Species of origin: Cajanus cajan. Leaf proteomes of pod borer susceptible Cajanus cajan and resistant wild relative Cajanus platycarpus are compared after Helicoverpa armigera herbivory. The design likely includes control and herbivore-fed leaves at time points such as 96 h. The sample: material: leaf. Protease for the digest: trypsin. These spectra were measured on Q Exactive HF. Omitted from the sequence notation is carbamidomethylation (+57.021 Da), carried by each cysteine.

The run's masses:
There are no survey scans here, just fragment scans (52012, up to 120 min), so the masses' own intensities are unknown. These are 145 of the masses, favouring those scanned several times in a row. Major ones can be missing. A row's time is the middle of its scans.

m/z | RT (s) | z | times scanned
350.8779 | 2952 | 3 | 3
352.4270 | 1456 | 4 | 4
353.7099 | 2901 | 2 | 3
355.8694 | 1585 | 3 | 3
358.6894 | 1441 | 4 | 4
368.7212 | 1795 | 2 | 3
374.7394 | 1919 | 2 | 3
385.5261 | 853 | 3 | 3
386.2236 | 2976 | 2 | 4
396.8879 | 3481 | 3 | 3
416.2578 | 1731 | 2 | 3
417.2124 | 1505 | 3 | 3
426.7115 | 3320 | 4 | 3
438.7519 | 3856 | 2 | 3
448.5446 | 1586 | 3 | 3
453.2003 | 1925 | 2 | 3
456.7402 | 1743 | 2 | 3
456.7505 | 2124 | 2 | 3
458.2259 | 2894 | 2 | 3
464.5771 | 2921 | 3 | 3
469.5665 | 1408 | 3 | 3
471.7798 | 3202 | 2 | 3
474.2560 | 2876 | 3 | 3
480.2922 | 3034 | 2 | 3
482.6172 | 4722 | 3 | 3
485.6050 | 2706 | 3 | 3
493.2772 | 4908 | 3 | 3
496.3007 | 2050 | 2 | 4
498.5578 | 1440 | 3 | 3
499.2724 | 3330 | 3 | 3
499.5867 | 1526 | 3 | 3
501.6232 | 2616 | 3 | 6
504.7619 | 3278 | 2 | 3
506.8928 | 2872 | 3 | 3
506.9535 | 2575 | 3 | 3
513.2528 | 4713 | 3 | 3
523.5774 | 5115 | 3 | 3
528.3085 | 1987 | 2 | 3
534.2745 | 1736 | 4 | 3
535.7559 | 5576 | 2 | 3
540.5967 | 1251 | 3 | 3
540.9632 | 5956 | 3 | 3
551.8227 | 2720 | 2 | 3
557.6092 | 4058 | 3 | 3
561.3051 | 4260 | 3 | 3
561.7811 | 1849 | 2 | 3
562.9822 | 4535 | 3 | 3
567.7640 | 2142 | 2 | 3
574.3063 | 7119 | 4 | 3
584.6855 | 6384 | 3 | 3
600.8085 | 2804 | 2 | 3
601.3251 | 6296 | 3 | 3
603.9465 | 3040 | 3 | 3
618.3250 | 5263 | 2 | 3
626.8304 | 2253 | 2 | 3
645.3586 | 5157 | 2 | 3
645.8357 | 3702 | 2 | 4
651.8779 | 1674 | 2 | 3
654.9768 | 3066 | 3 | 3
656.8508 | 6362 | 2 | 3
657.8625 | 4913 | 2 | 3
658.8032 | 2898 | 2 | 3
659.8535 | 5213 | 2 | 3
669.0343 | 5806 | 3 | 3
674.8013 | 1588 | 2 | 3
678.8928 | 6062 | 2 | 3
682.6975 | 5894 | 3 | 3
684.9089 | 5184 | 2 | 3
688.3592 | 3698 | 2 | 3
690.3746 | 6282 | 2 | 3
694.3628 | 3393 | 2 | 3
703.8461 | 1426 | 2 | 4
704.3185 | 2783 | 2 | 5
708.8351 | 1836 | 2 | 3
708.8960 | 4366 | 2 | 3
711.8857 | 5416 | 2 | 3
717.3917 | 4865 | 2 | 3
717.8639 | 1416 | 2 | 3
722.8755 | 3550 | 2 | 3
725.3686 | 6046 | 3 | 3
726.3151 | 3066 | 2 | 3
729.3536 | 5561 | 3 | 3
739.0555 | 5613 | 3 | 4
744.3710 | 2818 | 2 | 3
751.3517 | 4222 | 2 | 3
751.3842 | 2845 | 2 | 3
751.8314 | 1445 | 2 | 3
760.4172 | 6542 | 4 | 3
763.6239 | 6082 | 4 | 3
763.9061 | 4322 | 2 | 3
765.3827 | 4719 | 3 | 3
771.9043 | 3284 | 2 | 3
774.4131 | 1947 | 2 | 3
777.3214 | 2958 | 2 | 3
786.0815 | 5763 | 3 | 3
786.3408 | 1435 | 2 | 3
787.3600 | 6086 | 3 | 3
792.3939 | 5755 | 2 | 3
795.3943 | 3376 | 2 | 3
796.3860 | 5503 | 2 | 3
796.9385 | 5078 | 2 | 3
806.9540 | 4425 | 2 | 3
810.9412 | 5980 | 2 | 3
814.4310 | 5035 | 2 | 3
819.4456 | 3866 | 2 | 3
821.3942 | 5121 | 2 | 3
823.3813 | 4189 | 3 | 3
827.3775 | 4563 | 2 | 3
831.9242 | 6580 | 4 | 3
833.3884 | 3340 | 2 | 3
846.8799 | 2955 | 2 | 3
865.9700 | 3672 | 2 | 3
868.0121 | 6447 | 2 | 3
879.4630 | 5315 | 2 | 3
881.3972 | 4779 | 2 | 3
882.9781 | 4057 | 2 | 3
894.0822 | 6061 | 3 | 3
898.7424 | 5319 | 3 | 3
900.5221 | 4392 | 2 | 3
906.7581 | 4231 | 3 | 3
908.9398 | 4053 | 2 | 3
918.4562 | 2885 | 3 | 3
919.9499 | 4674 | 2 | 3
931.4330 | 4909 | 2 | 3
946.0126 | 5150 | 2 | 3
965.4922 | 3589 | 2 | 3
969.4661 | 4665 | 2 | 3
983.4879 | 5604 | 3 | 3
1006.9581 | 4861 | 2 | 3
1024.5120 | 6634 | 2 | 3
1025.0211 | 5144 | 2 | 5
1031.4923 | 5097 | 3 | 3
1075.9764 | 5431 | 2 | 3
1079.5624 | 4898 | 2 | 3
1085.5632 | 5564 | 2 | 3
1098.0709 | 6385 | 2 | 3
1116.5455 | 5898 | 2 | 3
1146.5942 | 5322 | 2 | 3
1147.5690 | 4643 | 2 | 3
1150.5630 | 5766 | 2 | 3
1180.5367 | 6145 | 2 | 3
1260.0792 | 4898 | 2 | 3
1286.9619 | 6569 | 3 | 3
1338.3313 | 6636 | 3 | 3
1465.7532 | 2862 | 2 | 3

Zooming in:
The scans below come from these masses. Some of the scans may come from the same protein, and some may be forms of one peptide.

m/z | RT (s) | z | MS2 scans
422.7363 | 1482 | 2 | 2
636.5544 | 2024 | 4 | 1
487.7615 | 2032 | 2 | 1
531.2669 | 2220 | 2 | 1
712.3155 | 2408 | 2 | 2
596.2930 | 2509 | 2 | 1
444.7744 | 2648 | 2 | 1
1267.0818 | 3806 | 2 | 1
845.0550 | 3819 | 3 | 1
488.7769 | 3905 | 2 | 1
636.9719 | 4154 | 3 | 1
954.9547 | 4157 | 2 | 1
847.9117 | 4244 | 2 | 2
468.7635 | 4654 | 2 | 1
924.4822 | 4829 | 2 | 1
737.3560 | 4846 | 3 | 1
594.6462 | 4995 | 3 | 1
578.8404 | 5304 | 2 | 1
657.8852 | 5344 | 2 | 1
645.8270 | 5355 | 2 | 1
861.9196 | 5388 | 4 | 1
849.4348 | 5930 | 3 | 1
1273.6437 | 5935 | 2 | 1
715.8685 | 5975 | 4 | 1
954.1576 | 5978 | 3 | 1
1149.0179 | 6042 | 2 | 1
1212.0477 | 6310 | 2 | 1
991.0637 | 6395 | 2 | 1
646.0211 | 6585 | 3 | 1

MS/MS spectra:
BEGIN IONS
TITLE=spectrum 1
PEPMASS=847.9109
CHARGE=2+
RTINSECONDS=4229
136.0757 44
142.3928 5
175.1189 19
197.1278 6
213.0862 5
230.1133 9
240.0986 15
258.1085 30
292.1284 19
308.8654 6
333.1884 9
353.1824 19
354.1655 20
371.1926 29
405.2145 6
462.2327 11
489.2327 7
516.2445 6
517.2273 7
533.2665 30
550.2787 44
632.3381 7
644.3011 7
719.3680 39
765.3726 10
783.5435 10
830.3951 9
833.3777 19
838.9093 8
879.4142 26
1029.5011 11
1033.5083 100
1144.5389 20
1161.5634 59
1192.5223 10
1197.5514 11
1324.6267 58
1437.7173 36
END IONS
Proposed peptides:
* QELYQWQSVAESAR | 99%
Labelled peaks: 136.0757 -> imm. Y; 175.1189 -> y1; 230.1133 -> a2; 240.0986 -> b2-H2O; 258.1085 -> b2; 292.1284 -> int. YQ; 333.1884 -> y3; 353.1824 -> b3-H2O; 354.1655 -> b3-NH3; 371.1926 -> b3; 405.2145 -> int. LYQ; 462.2327 -> y4; 516.2445 -> b4-H2O; 517.2273 -> b4-NH3; 533.2665 -> y5; 632.3381 -> y6; 644.3011 -> b5-H2O; 719.3680 -> y7; 838.9093 -> prec-H2O 2+; 1033.5083 -> y9; 1144.5389 -> b9-H2O; 1161.5634 -> y10; 1324.6267 -> y11; 1437.7173 -> y12

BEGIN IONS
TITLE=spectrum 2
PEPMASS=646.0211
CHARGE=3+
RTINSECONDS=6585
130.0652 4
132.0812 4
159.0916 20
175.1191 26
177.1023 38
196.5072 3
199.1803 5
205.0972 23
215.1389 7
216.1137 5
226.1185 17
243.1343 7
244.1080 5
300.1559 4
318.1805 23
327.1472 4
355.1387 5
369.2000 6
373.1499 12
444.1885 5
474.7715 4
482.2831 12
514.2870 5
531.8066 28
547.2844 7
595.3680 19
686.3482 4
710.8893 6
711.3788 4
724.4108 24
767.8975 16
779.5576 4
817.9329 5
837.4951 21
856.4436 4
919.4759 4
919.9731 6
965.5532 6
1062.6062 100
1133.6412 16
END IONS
Proposed peptides:
* GFLIEGWAPQLEILGHR | 99%
Labelled peaks: 159.0916 -> imm. W; 175.1191 -> y1; 177.1023 -> a2; 205.0972 -> b2; 215.1389 -> int. IE-CO; 216.1137 -> int. GW-CO; 226.1185 -> int. PQ; 243.1343 -> int. IE; 244.1080 -> int. GW; 300.1559 -> int. IEG; 318.1805 -> b3; 355.1387 -> int. EGW-H2O; 369.2000 -> y3; 373.1499 -> int. EGW; 444.1885 -> int. EGWA; 474.7715 -> y8-NH3 2+; 482.2831 -> y4; 531.8066 -> y9 2+; 595.3680 -> y5; 724.4108 -> y6; 837.4951 -> y7; 856.4436 -> b8-H2O; 965.5532 -> y8; 1062.6062 -> y9; 1133.6412 -> y10

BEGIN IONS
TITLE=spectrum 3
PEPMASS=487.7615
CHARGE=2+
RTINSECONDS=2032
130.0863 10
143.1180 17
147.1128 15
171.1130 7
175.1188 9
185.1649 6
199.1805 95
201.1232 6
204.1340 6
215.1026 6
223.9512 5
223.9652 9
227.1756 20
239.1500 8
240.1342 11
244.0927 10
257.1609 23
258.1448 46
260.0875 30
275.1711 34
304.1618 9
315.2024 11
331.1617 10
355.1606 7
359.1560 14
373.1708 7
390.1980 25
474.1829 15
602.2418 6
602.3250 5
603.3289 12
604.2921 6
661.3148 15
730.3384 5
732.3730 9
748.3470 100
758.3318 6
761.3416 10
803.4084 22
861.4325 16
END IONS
Proposed peptides:
* LLSGDVDQK | 99%
Labelled peaks: 130.0863 -> y1-NH3; 147.1128 -> y1; 199.1805 -> a2; 201.1232 -> int. LS; 215.1026 -> int. DV; 227.1756 -> b2; 244.0927 -> int. DQ; 257.1609 -> y2-H2O; 258.1448 -> y2-NH3; 260.0875 -> int. SGD; 275.1711 -> y2; 331.1617 -> y6 2+; 359.1560 -> int. SGDV; 373.1708 -> y3-NH3; 390.1980 -> y3; 604.2921 -> y5; 661.3148 -> y6; 730.3384 -> y7-H2O; 748.3470 -> y7; 861.4325 -> y8

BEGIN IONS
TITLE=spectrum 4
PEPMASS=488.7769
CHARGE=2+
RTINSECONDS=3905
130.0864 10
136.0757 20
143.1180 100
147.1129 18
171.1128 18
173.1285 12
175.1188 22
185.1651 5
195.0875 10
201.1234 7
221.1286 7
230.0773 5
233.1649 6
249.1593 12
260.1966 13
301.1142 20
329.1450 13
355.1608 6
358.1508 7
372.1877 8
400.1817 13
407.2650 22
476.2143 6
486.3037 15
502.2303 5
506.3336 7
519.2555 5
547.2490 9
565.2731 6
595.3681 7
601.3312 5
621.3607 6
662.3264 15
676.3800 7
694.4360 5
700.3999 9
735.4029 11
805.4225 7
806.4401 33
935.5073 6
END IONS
Proposed peptides:
* GIANDVFIK | 99%
Labelled peaks: 130.0864 -> y1-NH3; 143.1180 -> a2; 147.1129 -> y1; 171.1128 -> b2; 230.0773 -> int. ND; 260.1966 -> y2; 301.1142 -> int. AND; 329.1450 -> int. NDV; 400.1817 -> int. ANDV; 407.2650 -> y3; 476.2143 -> int. NDVF; 506.3336 -> y4; 621.3607 -> y5; 735.4029 -> y6; 806.4401 -> y7

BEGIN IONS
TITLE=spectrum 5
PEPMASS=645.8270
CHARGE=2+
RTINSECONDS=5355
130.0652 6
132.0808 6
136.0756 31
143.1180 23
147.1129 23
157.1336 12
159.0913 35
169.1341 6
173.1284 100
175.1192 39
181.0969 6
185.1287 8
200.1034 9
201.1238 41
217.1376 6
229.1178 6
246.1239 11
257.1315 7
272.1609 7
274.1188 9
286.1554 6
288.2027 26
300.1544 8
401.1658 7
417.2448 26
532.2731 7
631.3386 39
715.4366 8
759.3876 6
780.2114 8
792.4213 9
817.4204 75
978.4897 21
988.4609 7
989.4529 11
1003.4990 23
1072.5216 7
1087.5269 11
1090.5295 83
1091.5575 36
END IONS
Proposed peptides:
* TVSWWVDEIR | 99%
Labelled peaks: 159.0913 -> imm. W; 173.1284 -> a2; 175.1192 -> y1; 201.1238 -> b2; 246.1239 -> int. SW-CO; 274.1188 -> int. SW; 286.1554 -> int. WV; 288.2027 -> y2; 417.2448 -> y3; 532.2731 -> y4; 631.3386 -> y5; 759.3876 -> b6; 817.4204 -> y6; 1003.4990 -> y7; 1072.5216 -> y8-H2O; 1090.5295 -> y8

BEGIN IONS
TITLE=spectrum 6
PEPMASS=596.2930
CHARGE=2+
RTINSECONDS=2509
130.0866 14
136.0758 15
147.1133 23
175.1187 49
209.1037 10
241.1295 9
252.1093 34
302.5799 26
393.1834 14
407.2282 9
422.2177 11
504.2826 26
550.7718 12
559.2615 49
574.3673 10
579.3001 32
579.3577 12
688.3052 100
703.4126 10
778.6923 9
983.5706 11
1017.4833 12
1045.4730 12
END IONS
Proposed peptides:
* TRWDEPPYK | 80%
Labelled peaks: 130.0866 -> y1-NH3; 136.0758 -> imm. Y; 147.1133 -> y1; 241.1295 -> b2-NH3; 393.1834 -> b6 2+; 407.2282 -> y3; 504.2826 -> y4; 559.2615 -> b4; 688.3052 -> b5; 1017.4833 -> a8; 1045.4730 -> b8

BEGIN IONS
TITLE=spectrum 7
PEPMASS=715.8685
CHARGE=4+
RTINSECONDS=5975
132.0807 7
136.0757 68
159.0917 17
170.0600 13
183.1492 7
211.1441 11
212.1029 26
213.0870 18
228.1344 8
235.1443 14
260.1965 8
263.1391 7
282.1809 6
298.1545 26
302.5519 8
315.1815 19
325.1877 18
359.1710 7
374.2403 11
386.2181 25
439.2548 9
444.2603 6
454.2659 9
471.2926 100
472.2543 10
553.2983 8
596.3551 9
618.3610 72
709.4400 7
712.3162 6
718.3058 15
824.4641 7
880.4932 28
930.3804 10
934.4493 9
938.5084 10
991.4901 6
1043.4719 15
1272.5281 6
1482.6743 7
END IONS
Proposed peptides:
* WKAPLIDNPDFKDDPDLYVFPNLK | 99%
Labelled peaks: 136.0757 -> imm. Y; 159.0917 -> imm. W; 183.1492 -> int. PL-CO; 211.1441 -> int. PL; 212.1029 -> int. NP; 213.0870 -> int. PD; 228.1344 -> int. NL; 235.1443 -> int. YV-CO; 260.1965 -> y2; 263.1391 -> int. YV; 282.1809 -> int. APL; 298.1545 -> b2-NH3; 315.1815 -> b2; 325.1877 -> int. PNL; 359.1710 -> int. FPN; 374.2403 -> y3; 386.2181 -> b3; 439.2548 -> int. PLID; 454.2659 -> y4-NH3; 471.2926 -> y4; 472.2543 -> int. FPNL; 553.2983 -> int. PLIDN; 596.3551 -> b5; 618.3610 -> y5; 709.4400 -> b6; 718.3058 -> int. PDFKDD; 824.4641 -> b7; 880.4932 -> y7; 934.4493 -> b16 2+; 938.5084 -> b8

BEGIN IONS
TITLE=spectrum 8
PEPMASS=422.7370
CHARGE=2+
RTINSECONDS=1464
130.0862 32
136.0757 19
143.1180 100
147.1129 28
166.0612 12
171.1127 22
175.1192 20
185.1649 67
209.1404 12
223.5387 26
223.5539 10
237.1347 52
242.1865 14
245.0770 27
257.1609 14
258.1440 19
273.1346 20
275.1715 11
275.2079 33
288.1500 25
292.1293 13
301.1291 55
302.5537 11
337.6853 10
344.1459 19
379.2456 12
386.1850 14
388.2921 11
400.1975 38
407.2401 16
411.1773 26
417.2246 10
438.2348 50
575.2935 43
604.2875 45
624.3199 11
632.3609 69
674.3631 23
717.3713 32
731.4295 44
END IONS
Proposed peptides:
* GLVHYQK | 99%
Labelled peaks: 130.0862 -> y1-NH3; 136.0757 -> imm. Y; 143.1180 -> a2; 147.1129 -> y1; 171.1127 -> b2; 242.1865 -> a3; 257.1609 -> y2-H2O; 258.1440 -> y2-NH3; 275.1715 -> y2; 288.1500 -> y4 2+; 337.6853 -> y5 2+; 379.2456 -> a4; 400.1975 -> int. VHY; 407.2401 -> b4; 438.2348 -> y3; 575.2935 -> y4; 674.3631 -> y5

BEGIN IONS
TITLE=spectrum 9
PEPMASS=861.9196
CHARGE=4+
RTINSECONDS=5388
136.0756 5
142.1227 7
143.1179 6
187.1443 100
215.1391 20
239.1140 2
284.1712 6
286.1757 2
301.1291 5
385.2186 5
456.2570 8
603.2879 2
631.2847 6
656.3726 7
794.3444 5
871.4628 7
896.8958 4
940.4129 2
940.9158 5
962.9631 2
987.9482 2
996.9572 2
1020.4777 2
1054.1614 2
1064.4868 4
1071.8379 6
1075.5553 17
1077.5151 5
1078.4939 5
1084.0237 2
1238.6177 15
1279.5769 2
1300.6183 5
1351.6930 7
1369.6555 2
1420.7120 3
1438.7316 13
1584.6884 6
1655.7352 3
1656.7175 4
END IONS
Proposed peptides: no reliable match

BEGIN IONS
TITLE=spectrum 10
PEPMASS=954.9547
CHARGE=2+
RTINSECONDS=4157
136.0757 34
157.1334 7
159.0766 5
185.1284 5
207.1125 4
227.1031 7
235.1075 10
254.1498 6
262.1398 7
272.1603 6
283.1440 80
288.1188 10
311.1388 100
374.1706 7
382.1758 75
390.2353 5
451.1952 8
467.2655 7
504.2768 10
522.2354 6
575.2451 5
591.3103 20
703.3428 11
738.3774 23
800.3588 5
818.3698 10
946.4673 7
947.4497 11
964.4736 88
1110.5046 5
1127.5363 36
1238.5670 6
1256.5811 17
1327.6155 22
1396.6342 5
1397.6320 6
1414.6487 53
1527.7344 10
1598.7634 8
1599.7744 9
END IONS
Proposed peptides:
* FYAISAEYPEFSNKDK | 99%
Labelled peaks: 136.0757 -> imm. Y; 157.1334 -> int. AI-CO; 159.0766 -> int. SA; 185.1284 -> int. AI; 207.1125 -> int. YA-CO; 227.1031 -> int. PE; 235.1075 -> int. YA; 254.1498 -> int. AIS-H2O; 262.1398 -> y2; 272.1603 -> int. AIS; 283.1440 -> a2; 288.1188 -> int. SAE; 311.1388 -> b2; 374.1706 -> int. PEF; 382.1758 -> b3; 390.2353 -> y3; 504.2768 -> y4; 575.2451 -> int. PEFSN; 591.3103 -> y5; 703.3428 -> int. PEFSNK; 738.3774 -> y6; 946.4673 -> y8-H2O; 947.4497 -> y8-NH3; 964.4736 -> y8; 1110.5046 -> y9-NH3; 1127.5363 -> y9; 1238.5670 -> y10-H2O; 1256.5811 -> y10; 1327.6155 -> y11; 1396.6342 -> y12-H2O; 1397.6320 -> y12-NH3; 1414.6487 -> y12; 1527.7344 -> y13; 1598.7634 -> y14; 1599.7744 -> y14 M+1

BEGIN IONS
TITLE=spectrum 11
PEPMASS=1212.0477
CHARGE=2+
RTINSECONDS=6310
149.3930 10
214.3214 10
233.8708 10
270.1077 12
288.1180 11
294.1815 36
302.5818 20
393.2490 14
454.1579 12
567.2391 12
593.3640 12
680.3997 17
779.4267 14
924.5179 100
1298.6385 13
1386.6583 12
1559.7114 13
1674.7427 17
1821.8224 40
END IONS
Proposed peptides:
* SNGETLFDSSSGDSDPFSSLVFK | 90%
Labelled peaks: 270.1077 -> int. GET-H2O; 288.1180 -> int. GET; 294.1815 -> y2; 393.2490 -> y3; 593.3640 -> y5; 680.3997 -> y6; 924.5179 -> y8; 1298.6385 -> y12; 1559.7114 -> y15; 1674.7427 -> y16; 1821.8224 -> y17

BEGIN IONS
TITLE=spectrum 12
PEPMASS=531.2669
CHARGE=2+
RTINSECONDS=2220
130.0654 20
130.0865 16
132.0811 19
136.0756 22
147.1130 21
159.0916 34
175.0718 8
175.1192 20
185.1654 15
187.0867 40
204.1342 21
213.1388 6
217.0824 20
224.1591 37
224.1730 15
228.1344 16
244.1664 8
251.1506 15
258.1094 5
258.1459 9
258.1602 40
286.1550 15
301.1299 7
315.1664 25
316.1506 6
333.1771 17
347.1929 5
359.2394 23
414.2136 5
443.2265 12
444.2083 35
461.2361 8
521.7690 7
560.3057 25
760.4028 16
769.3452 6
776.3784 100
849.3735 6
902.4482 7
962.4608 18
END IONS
Proposed peptides:
* VWSEVQEGK | 99%
Labelled peaks: 130.0865 -> y1-NH3; 147.1130 -> y1; 159.0916 -> imm. W; 204.1342 -> y2; 217.0824 -> int. SE; 228.1344 -> int. VQ; 258.1094 -> int. QE; 258.1602 -> a2; 286.1550 -> b2; 315.1664 -> y3-H2O; 316.1506 -> y3-NH3; 333.1771 -> y3; 443.2265 -> y4-H2O; 444.2083 -> y4-NH3; 461.2361 -> y4; 560.3057 -> y5; 776.3784 -> y7; 962.4608 -> y8

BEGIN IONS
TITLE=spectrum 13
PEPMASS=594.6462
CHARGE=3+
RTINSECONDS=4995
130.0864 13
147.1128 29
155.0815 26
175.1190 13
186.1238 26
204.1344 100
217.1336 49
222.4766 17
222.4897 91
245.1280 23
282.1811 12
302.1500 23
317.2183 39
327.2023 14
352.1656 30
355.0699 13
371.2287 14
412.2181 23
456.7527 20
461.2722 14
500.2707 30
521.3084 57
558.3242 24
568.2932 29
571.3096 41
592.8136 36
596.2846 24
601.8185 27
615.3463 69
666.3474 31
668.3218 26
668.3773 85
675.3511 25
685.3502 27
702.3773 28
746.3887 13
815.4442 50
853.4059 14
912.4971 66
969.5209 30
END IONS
Proposed peptides:
* KLEEANQGPFFGFIGK | 99%
Labelled peaks: 130.0864 -> y1-NH3; 147.1128 -> y1; 155.0815 -> int. GP; 186.1238 -> y2-H2O; 204.1344 -> y2; 217.1336 -> int. PF-CO; 245.1280 -> int. PF; 302.1500 -> int. GPF; 317.2183 -> y3; 352.1656 -> int. FFG; 371.2287 -> b3; 456.7527 -> y8 2+; 500.2707 -> b4; 521.3084 -> y5; 571.3096 -> b5; 596.2846 -> int. PFFGF; 668.3218 -> b6-NH3; 668.3773 -> y6; 685.3502 -> b6; 815.4442 -> y7; 853.4059 -> b8-NH3; 912.4971 -> y8; 969.5209 -> y9

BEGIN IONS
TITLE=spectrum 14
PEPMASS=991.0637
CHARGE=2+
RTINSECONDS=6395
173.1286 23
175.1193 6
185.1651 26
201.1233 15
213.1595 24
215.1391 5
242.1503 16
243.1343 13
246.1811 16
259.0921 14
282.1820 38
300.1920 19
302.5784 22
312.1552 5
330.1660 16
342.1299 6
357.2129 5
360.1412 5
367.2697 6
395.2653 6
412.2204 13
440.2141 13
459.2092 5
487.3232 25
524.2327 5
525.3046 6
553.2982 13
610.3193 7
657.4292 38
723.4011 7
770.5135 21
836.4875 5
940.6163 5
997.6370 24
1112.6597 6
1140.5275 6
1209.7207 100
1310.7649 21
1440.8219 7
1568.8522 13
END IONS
Proposed peptides:
* LVSIEETPDGGLIGILQVK | 99%
Labelled peaks: 173.1286 -> int. SI-CO; 185.1651 -> a2; 201.1233 -> int. SI; 213.1595 -> b2; 215.1391 -> int. IE-CO; 242.1503 -> int. LQ; 243.1343 -> int. IE; 246.1811 -> y2; 259.0921 -> int. EE; 282.1820 -> b3-H2O; 300.1920 -> b3; 312.1552 -> int. SIE-H2O; 330.1660 -> int. SIE; 342.1299 -> int. EET-H2O; 357.2129 -> y3-NH3; 360.1412 -> int. EET; 395.2653 -> b4-H2O; 440.2141 -> int. PDGGL; 459.2092 -> int. SIEE; 487.3232 -> y4; 553.2982 -> int. PDGGLI; 657.4292 -> y6; 770.5135 -> y7; 940.6163 -> y9; 997.6370 -> y10; 1112.6597 -> y11; 1209.7207 -> y12; 1310.7649 -> y13; 1568.8522 -> y15

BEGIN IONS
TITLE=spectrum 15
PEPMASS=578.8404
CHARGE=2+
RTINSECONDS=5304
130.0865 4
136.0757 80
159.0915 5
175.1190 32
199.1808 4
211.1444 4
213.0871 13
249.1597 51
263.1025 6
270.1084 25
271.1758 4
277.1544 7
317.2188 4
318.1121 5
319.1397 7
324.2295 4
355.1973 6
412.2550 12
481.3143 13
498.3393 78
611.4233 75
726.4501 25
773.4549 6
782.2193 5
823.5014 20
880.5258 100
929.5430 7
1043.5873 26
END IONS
Proposed peptides:
* IYGPDIPLLR | 99%
Labelled peaks: 136.0757 -> imm. Y; 175.1190 -> y1; 211.1444 -> int. IP; 213.0871 -> int. PD; 249.1597 -> a2; 270.1084 -> int. GPD; 271.1758 -> y2-NH3; 277.1544 -> b2; 324.2295 -> int. IPL; 412.2550 -> y7 2+; 481.3143 -> y4-NH3; 498.3393 -> y4; 611.4233 -> y5; 726.4501 -> y6; 823.5014 -> y7; 880.5258 -> y8; 1043.5873 -> y9

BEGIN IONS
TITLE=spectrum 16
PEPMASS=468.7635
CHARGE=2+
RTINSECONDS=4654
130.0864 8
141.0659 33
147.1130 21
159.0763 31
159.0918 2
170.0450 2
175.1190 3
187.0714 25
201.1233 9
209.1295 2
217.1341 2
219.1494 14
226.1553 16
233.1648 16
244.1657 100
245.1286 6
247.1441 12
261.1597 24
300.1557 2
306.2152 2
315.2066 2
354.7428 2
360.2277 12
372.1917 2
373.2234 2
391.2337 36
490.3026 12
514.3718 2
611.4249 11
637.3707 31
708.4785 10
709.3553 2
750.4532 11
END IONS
Proposed peptides:
* GEIFVFPK | 99%
Labelled peaks: 130.0864 -> y1-NH3; 147.1130 -> y1; 159.0763 -> a2; 187.0714 -> b2; 217.1341 -> int. FP-CO; 219.1494 -> int. FV-CO; 226.1553 -> y2-H2O; 233.1648 -> int. IF-CO; 244.1657 -> y2; 245.1286 -> int. FP; 247.1441 -> int. FV; 261.1597 -> int. IF; 300.1557 -> b3; 360.2277 -> int. IFV; 373.2234 -> y3-H2O; 391.2337 -> y3; 490.3026 -> y4; 637.3707 -> y5; 750.4532 -> y6

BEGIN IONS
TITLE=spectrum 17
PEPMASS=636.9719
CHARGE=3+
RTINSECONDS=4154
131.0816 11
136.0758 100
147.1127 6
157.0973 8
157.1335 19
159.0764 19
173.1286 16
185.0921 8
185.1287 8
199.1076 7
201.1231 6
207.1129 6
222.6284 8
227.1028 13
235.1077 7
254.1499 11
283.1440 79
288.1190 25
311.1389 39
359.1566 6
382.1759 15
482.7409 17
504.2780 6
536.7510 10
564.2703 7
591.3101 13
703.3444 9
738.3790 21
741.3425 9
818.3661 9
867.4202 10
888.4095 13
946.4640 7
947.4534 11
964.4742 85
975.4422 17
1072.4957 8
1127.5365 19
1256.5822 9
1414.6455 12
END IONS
Same neutral mass as scan 10, at another charge and at about the same time. Shared peaks include that scan's b3, y4, y5, y6, y8, y9, y10 and y12.
Proposed peptides:
* FYAISAEYPEFSNKDK | 99%
Labelled peaks: 131.0816 -> int. SA-CO; 136.0758 -> imm. Y; 147.1127 -> y1; 157.1335 -> int. AI-CO; 159.0764 -> int. SA; 173.1286 -> int. IS-CO; 185.1287 -> int. AI; 199.1076 -> int. PE-CO; 201.1231 -> int. IS; 207.1129 -> int. YA-CO; 227.1028 -> int. PE; 235.1077 -> int. YA; 283.1440 -> a2; 288.1190 -> int. SAE; 311.1389 -> b2; 382.1759 -> b3; 482.7409 -> y8 2+; 504.2780 -> y4; 564.2703 -> y9 2+; 591.3101 -> y5; 703.3444 -> int. PEFSNK; 738.3790 -> y6; 867.4202 -> y7; 946.4640 -> y8-H2O; 947.4534 -> y8-NH3; 964.4742 -> y8; 1127.5365 -> y9; 1256.5822 -> y10; 1414.6455 -> y12

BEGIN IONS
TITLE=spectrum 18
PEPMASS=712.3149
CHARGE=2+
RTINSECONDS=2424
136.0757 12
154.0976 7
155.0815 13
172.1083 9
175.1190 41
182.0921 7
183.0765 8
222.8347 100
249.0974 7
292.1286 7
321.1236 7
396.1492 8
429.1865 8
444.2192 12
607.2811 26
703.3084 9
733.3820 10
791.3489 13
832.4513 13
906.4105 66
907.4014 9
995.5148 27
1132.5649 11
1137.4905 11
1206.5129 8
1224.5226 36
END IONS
Proposed peptides: none found

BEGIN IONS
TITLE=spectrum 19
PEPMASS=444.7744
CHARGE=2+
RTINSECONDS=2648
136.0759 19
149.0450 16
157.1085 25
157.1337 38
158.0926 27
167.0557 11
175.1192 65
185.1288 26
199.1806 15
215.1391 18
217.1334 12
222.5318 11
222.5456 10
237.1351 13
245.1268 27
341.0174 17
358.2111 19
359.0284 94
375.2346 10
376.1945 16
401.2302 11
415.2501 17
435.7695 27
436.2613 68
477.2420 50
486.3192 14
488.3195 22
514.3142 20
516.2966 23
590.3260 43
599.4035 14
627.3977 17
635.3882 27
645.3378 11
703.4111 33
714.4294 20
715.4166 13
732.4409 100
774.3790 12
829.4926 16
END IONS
Proposed peptides:
* RPFILSR | 99%
Labelled peaks: 157.1085 -> y1-H2O; 158.0926 -> y1-NH3; 175.1192 -> y1; 237.1351 -> b2-NH3; 245.1268 -> y2-NH3; 358.2111 -> y3-NH3; 375.2346 -> y3; 401.2302 -> b3; 435.7695 -> prec-H2O 2+; 436.2613 -> prec-NH3 2+; 486.3192 -> a4; 488.3195 -> y4; 514.3142 -> b4; 599.4035 -> a5; 627.3977 -> b5; 635.3882 -> y5; 714.4294 -> b6; 715.4166 -> y6-NH3; 732.4409 -> y6

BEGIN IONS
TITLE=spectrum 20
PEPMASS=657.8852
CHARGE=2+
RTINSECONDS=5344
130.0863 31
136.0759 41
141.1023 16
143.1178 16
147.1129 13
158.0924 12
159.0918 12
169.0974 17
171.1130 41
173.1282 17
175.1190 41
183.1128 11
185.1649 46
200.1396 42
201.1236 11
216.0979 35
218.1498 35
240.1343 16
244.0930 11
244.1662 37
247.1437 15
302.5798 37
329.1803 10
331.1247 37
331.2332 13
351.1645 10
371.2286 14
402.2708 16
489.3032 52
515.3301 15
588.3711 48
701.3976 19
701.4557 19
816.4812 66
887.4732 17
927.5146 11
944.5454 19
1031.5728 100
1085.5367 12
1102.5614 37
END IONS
Proposed peptides:
* LGISQDIVSALAK | 99%
Labelled peaks: 130.0863 -> y1-NH3; 143.1178 -> a2; 147.1129 -> y1; 171.1130 -> b2; 200.1396 -> y2-H2O; 201.1236 -> y2-NH3; 216.0979 -> int. SQ; 218.1498 -> y2; 244.0930 -> int. QD; 329.1803 -> int. ISQ; 331.1247 -> int. SQD; 331.2332 -> y3; 371.2286 -> b4; 402.2708 -> y4; 489.3032 -> y5; 588.3711 -> y6; 701.4557 -> y7; 816.4812 -> y8; 927.5146 -> y9-NH3; 944.5454 -> y9; 1031.5728 -> y10

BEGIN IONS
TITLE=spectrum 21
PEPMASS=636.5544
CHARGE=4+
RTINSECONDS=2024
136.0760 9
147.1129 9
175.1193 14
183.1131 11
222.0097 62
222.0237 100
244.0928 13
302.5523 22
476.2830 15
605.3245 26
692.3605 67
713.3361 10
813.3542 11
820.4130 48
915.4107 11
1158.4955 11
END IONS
Proposed peptides:
* KDDQVSHDSLKGDNPSQSETSLR | 90%
Labelled peaks: 175.1193 -> y1; 244.0928 -> int. DQ; 476.2830 -> y4; 605.3245 -> y5; 692.3605 -> y6; 713.3361 -> b13 2+; 820.4130 -> y7

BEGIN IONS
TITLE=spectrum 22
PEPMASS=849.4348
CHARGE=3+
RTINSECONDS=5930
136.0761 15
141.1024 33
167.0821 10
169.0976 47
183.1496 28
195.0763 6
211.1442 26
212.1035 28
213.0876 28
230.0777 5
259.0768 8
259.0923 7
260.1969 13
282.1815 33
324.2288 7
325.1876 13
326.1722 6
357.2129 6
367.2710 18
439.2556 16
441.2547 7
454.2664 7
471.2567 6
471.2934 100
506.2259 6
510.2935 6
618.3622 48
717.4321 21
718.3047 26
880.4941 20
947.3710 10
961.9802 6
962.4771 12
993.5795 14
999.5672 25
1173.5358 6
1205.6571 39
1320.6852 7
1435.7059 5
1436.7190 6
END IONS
Relative to scan 7, the neutral mass is about 314.16 Da lighter. Shared peaks include that scan's y2, y4, y5 and y7. Moved by the same mass: that scan's b7 to 510.2935 (b5 here).
Proposed peptides:
* APLIDNPDFKDDPDLYVFPNLK | 99%
Labelled peaks: 136.0761 -> imm. Y; 141.1024 -> a2; 169.0976 -> b2; 183.1496 -> int. PL-CO; 211.1442 -> int. PL; 212.1035 -> int. NP; 213.0876 -> int. PD; 230.0777 -> int. DN; 260.1969 -> y2; 282.1815 -> b3; 324.2288 -> int. PLI; 325.1876 -> int. PNL; 326.1722 -> int. PDL; 357.2129 -> y3-NH3; 439.2556 -> int. PLID; 454.2664 -> y4-NH3; 471.2934 -> y4; 506.2259 -> int. DFKD; 510.2935 -> b5; 618.3622 -> y5; 717.4321 -> y6; 718.3047 -> int. PDFKDD; 880.4941 -> y7; 961.9802 -> y16 2+; 962.4771 -> y16 2+ M+1; 993.5795 -> y8; 1205.6571 -> y10; 1320.6852 -> y11; 1435.7059 -> y12; 1436.7190 -> y12 M+1

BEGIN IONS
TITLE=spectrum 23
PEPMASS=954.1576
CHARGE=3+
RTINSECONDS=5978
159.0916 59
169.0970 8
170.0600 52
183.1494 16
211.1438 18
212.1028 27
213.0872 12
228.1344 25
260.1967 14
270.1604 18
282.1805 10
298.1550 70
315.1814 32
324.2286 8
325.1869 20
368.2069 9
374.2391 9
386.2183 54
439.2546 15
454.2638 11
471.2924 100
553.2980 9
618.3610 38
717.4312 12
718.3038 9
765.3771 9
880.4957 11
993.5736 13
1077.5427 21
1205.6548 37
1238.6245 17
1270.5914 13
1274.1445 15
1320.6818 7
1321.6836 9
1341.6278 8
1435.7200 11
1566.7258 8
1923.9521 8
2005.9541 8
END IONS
Same neutral mass as scan 7, at another charge and at about the same time. Recurring here: that scan's b2, b3, y2, y3, y4, y5 and y7.
Proposed peptides:
* WKAPLIDNPDFKDDPDLYVFPNLK | 99%
Labelled peaks: 159.0916 -> imm. W; 169.0970 -> int. AP; 183.1494 -> int. PL-CO; 211.1438 -> int. PL; 212.1028 -> int. NP; 213.0872 -> int. PD; 228.1344 -> int. NL; 260.1967 -> y2; 282.1805 -> int. APL; 298.1550 -> b2-NH3; 315.1814 -> b2; 324.2286 -> int. PLI; 325.1869 -> int. PNL; 368.2069 -> b3-H2O; 374.2391 -> y3; 386.2183 -> b3; 439.2546 -> int. PLID; 454.2638 -> y4-NH3; 471.2924 -> y4; 553.2980 -> int. PLIDN; 618.3610 -> y5; 717.4312 -> y6; 718.3038 -> int. PDFKDD; 880.4957 -> y7; 993.5736 -> y8; 1205.6548 -> y10; 1320.6818 -> y11; 1321.6836 -> y11 M+1; 1435.7200 -> y12

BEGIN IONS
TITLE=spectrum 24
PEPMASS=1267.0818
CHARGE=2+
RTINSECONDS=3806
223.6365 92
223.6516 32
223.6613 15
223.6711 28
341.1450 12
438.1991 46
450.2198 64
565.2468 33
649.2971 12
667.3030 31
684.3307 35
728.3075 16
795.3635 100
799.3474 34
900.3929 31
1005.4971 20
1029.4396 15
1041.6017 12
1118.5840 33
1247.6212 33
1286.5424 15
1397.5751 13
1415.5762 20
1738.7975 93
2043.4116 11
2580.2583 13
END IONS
Proposed peptides:
* PPQDTQQPLLEQEETAYDSSEK | 99%
Labelled peaks: 341.1450 -> int. PQD; 438.1991 -> b4; 450.2198 -> y4; 565.2468 -> y5; 649.2971 -> b6-H2O; 667.3030 -> b6; 728.3075 -> y6; 795.3635 -> b7; 799.3474 -> y7; 900.3929 -> y8; 1005.4971 -> b9; 1029.4396 -> y9; 1118.5840 -> b10; 1247.6212 -> b11; 1286.5424 -> y11; 1397.5751 -> y12-H2O; 1415.5762 -> y12; 1738.7975 -> y15

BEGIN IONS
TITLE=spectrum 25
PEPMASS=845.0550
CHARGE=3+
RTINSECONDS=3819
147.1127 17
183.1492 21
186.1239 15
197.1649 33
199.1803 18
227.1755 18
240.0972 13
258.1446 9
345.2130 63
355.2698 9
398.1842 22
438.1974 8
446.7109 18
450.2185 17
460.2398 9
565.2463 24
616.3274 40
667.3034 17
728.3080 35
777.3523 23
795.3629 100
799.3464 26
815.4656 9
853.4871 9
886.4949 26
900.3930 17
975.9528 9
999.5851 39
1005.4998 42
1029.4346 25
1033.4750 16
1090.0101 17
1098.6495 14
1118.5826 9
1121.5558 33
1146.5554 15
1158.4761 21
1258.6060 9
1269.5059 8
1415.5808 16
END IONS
Same neutral mass as scan 24, in a different charge state and at about the same time. The peaks in common include that scan's b10, y4, y5, y6, y7, y8, y9 and y12.
Proposed peptides:
* PPQDTQQPLLEQEETAYDSSEK | 99%
Labelled peaks: 147.1127 -> y1; 199.1803 -> int. LL-CO; 227.1755 -> int. LL; 258.1446 -> y2-H2O; 438.1974 -> b4; 450.2185 -> y4; 565.2463 -> y5; 667.3034 -> b6; 728.3080 -> y6; 777.3523 -> b7-H2O; 795.3629 -> b7; 799.3464 -> y7; 900.3930 -> y8; 1005.4998 -> b9; 1029.4346 -> y9; 1118.5826 -> b10; 1158.4761 -> y10; 1269.5059 -> y11-NH3; 1415.5808 -> y12
Likely co-fragmented peptide: KIIIDTYGGWGAHGGGAFSGKDPTK [z=3] - 345.2130 -> y3; 355.2698 -> b3; 460.2398 -> y4; 1121.5558 -> y12

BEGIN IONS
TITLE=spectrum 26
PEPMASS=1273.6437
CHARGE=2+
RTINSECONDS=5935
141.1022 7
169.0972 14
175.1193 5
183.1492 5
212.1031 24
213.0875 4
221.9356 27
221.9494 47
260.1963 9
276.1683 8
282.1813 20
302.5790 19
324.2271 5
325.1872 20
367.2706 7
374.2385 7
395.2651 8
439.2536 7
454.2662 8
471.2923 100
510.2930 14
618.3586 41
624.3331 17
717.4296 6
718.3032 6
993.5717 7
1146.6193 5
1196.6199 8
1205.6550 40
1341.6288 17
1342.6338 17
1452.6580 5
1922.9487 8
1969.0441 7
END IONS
Same neutral mass as scan 22, at another charge and at about the same time. Shared peaks include that scan's b3, b5, y2, y4, y5, y6, y8 and y10.
Proposed peptides:
* APLIDNPDFKDDPDLYVFPNLK | 99%
Labelled peaks: 141.1022 -> a2; 169.0972 -> b2; 212.1031 -> int. NP; 213.0875 -> int. PD; 260.1963 -> y2; 276.1683 -> int. FK; 282.1813 -> b3; 324.2271 -> int. PLI; 325.1872 -> int. PNL; 367.2706 -> a4; 374.2385 -> y3; 395.2651 -> b4; 439.2536 -> int. PLID; 454.2662 -> y4-NH3; 471.2923 -> y4; 510.2930 -> b5; 618.3586 -> y5; 624.3331 -> b6; 717.4296 -> y6; 718.3032 -> int. PDFKDD; 993.5717 -> y8; 1205.6550 -> y10; 1341.6288 -> b12; 1342.6338 -> b12 M+1; 1922.9487 -> y16

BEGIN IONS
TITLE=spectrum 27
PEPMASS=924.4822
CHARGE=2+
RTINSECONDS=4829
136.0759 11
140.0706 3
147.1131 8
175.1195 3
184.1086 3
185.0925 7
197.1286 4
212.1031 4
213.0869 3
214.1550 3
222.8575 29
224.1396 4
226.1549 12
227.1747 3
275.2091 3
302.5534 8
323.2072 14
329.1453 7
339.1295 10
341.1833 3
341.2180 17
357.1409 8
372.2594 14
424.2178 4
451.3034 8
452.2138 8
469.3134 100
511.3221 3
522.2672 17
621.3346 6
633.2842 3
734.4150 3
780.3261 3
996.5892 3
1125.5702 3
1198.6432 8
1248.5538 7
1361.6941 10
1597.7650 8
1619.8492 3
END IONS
Proposed peptides:
* QTGSLYSDWDLLPPKK | 90%
Labelled peaks: 136.0759 -> imm. Y; 147.1131 -> y1; 212.1031 -> b2-H2O; 213.0869 -> b2-NH3; 226.1549 -> int. PK; 227.1747 -> int. LL; 275.2091 -> y2; 323.2072 -> int. PPK; 357.1409 -> b4-NH3; 372.2594 -> y3; 451.3034 -> y4-H2O; 469.3134 -> y4; 633.2842 -> b6-NH3; 996.5892 -> y8; 1198.6432 -> y10; 1248.5538 -> b11-H2O; 1361.6941 -> y11

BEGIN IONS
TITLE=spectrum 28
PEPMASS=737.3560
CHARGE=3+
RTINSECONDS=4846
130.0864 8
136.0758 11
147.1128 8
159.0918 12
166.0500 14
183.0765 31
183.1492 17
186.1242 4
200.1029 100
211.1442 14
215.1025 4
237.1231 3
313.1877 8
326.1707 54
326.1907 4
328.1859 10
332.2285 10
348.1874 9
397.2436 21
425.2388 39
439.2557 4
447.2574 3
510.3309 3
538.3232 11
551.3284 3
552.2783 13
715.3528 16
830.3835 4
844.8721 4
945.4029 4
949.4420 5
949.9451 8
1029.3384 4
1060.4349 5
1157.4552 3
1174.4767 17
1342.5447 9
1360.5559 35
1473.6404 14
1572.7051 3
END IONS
Proposed peptides:
* AQIPLDVIWNDDDHMDGKK | 99%
Labelled peaks: 130.0864 -> y1-NH3; 147.1128 -> y1; 159.0918 -> imm. W; 183.0765 -> b2-NH3; 183.1492 -> int. IP-CO; 186.1242 -> int. GK; 200.1029 -> b2; 211.1442 -> int. IP; 215.1025 -> int. DV; 313.1877 -> b3; 326.1707 -> int. PLD; 328.1859 -> int. LDV; 332.2285 -> y3; 425.2388 -> int. PLDV; 439.2557 -> int. IPLD; 447.2574 -> y4; 538.3232 -> int. PLDVI; 715.3528 -> y6; 830.3835 -> y7; 945.4029 -> y8; 949.4420 -> y16 2+; 949.9451 -> y16 2+ M+1; 1060.4349 -> y9; 1157.4552 -> y10-NH3; 1174.4767 -> y10; 1342.5447 -> y11-H2O; 1360.5559 -> y11; 1473.6404 -> y12; 1572.7051 -> y13

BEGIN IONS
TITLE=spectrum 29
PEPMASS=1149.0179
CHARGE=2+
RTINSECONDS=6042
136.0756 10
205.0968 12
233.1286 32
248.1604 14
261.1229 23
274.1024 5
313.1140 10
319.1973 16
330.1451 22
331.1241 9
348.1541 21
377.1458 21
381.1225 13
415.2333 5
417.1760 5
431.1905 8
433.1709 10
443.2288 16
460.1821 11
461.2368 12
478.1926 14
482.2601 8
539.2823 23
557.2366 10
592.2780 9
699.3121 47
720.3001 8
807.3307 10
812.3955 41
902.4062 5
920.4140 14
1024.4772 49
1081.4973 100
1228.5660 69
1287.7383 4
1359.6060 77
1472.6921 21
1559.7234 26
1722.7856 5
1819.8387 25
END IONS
Proposed peptides:
* FGGDTPYSIMFGPDICGYATK | 99%
Labelled peaks: 136.0756 -> imm. Y; 205.0968 -> b2; 233.1286 -> int. PY-CO; 248.1604 -> y2; 261.1229 -> int. PY; 274.1024 -> int. GDT; 319.1973 -> y3; 330.1451 -> int. PYS-H2O; 331.1241 -> int. GGDT; 348.1541 -> int. PYS; 377.1458 -> b4; 381.1225 -> int. CGY; 417.1760 -> int. FGPD; 460.1821 -> b5-H2O; 461.2368 -> int. PYSI; 478.1926 -> b5; 482.2601 -> y4; 539.2823 -> y5; 557.2366 -> b6-H2O; 592.2780 -> int. PYSIM; 699.3121 -> y6; 720.3001 -> b7-H2O; 807.3307 -> b8-H2O; 812.3955 -> y7; 920.4140 -> b9-H2O; 1024.4772 -> y9; 1081.4973 -> y10; 1228.5660 -> y11; 1359.6060 -> y12; 1472.6921 -> y13; 1559.7234 -> y14; 1722.7856 -> y15; 1819.8387 -> y16

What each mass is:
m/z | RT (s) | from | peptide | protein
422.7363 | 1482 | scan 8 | GLVHYQK | Germin-like protein (A0A151SS45)
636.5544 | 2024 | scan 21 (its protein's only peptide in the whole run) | KDDQVSHDSLKGDNPSQSETSLR | IAA-alanine resistance protein 1 (A0A151T2J5) (rests on one peptide)
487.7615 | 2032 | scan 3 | LLSGDVDQK | Calreticulin (A0A151RF02)
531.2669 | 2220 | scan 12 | VWSEVQEGK | alpha-D-xyloside xylohydrolase (A0A151QQ78)
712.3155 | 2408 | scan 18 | not assigned | -
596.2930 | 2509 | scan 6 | TRWDEPPYK (uncertain) | alpha-D-xyloside xylohydrolase (A0A151QQ78), if the peptide is right
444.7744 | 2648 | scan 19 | RPFILSR | alpha-D-xyloside xylohydrolase (A0A151QQ78)
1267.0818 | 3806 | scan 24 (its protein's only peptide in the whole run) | PPQDTQQPLLEQEETAYDSSEK | Metal transporter Nramp3 (A0A151SCC2) (rests on one peptide)
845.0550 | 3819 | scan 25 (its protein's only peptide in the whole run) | PPQDTQQPLLEQEETAYDSSEK | Metal transporter Nramp3 (A0A151SCC2) (rests on one peptide)
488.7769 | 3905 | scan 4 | GIANDVFIK | alpha-D-xyloside xylohydrolase (A0A151QQ78)
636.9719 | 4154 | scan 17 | FYAISAEYPEFSNKDK | Calreticulin (A0A151RF02)
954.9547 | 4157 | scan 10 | FYAISAEYPEFSNKDK | Calreticulin (A0A151RF02)
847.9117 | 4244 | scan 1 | QELYQWQSVAESAR | alpha-D-xyloside xylohydrolase (A0A151QQ78)
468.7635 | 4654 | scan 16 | GEIFVFPK | Germin-like protein (A0A151SS45)
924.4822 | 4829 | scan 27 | QTGSLYSDWDLLPPKK | Calreticulin (A0A151RF02)
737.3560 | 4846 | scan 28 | AQIPLDVIWNDDDHMDGKK | alpha-D-xyloside xylohydrolase (A0A151QQ78)
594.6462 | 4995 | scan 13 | KLEEANQGPFFGFIGK | Light-harvesting complex-like protein OHP2, chloroplastic (A0A151T4S0)
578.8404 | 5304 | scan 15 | IYGPDIPLLR | alpha-D-xyloside xylohydrolase (A0A151QQ78)
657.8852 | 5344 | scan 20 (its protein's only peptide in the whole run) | LGISQDIVSALAK | DEAD-box ATP-dependent RNA helicase 53 (A0A151U211) (rests on one peptide)
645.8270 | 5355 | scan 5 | TVSWWVDEIR | alpha-D-xyloside xylohydrolase (A0A151QQ78)
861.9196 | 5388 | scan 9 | not assigned | -
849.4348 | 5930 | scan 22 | APLIDNPDFKDDPDLYVFPNLK | Calreticulin (A0A151RF02)
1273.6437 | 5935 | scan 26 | APLIDNPDFKDDPDLYVFPNLK | Calreticulin (A0A151RF02)
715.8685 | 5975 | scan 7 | WKAPLIDNPDFKDDPDLYVFPNLK | Calreticulin (A0A151RF02)
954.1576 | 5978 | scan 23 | WKAPLIDNPDFKDDPDLYVFPNLK | Calreticulin (A0A151RF02)
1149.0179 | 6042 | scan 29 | FGGDTPYSIMFGPDICGYATK | Calreticulin (A0A151RF02)
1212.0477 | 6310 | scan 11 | SNGETLFDSSSGDSDPFSSLVFK | alpha-D-xyloside xylohydrolase (A0A151QQ78)
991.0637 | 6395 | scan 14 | LVSIEETPDGGLIGILQVK | alpha-D-xyloside xylohydrolase (A0A151QQ78)
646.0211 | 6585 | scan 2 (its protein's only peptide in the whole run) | GFLIEGWAPQLEILGHR | Cytokinin-O-glucosyltransferase 3 (A0A151RG82) (rests on one peptide)

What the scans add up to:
- Scans 1, 4, 5, 11, 12, 14, 15, 19 and 28: 9 peptides of alpha-D-xyloside xylohydrolase (KK1_046894, A0A151QQ78). These scans cover residues 39-57, 62-71, 148-170, 327-345, 393-401, 426-435, 549-555, 637-650 and 832-840 of its 922 residues. Scan 6 may belong here too.
- Scans 3, 7, 10, 17, 22, 23, 26, 27 and 29: 6 peptides of Calreticulin (KK1_037460, A0A151RF02). These scans cover residues 79-94, 117-125, 127-147, 197-212 and 295-318 of its 442 residues.
- Scans 8 and 16: 2 peptides of Germin-like protein (KK1_003870, A0A151SS45). These scans cover residues 144-158 of its 220 residues.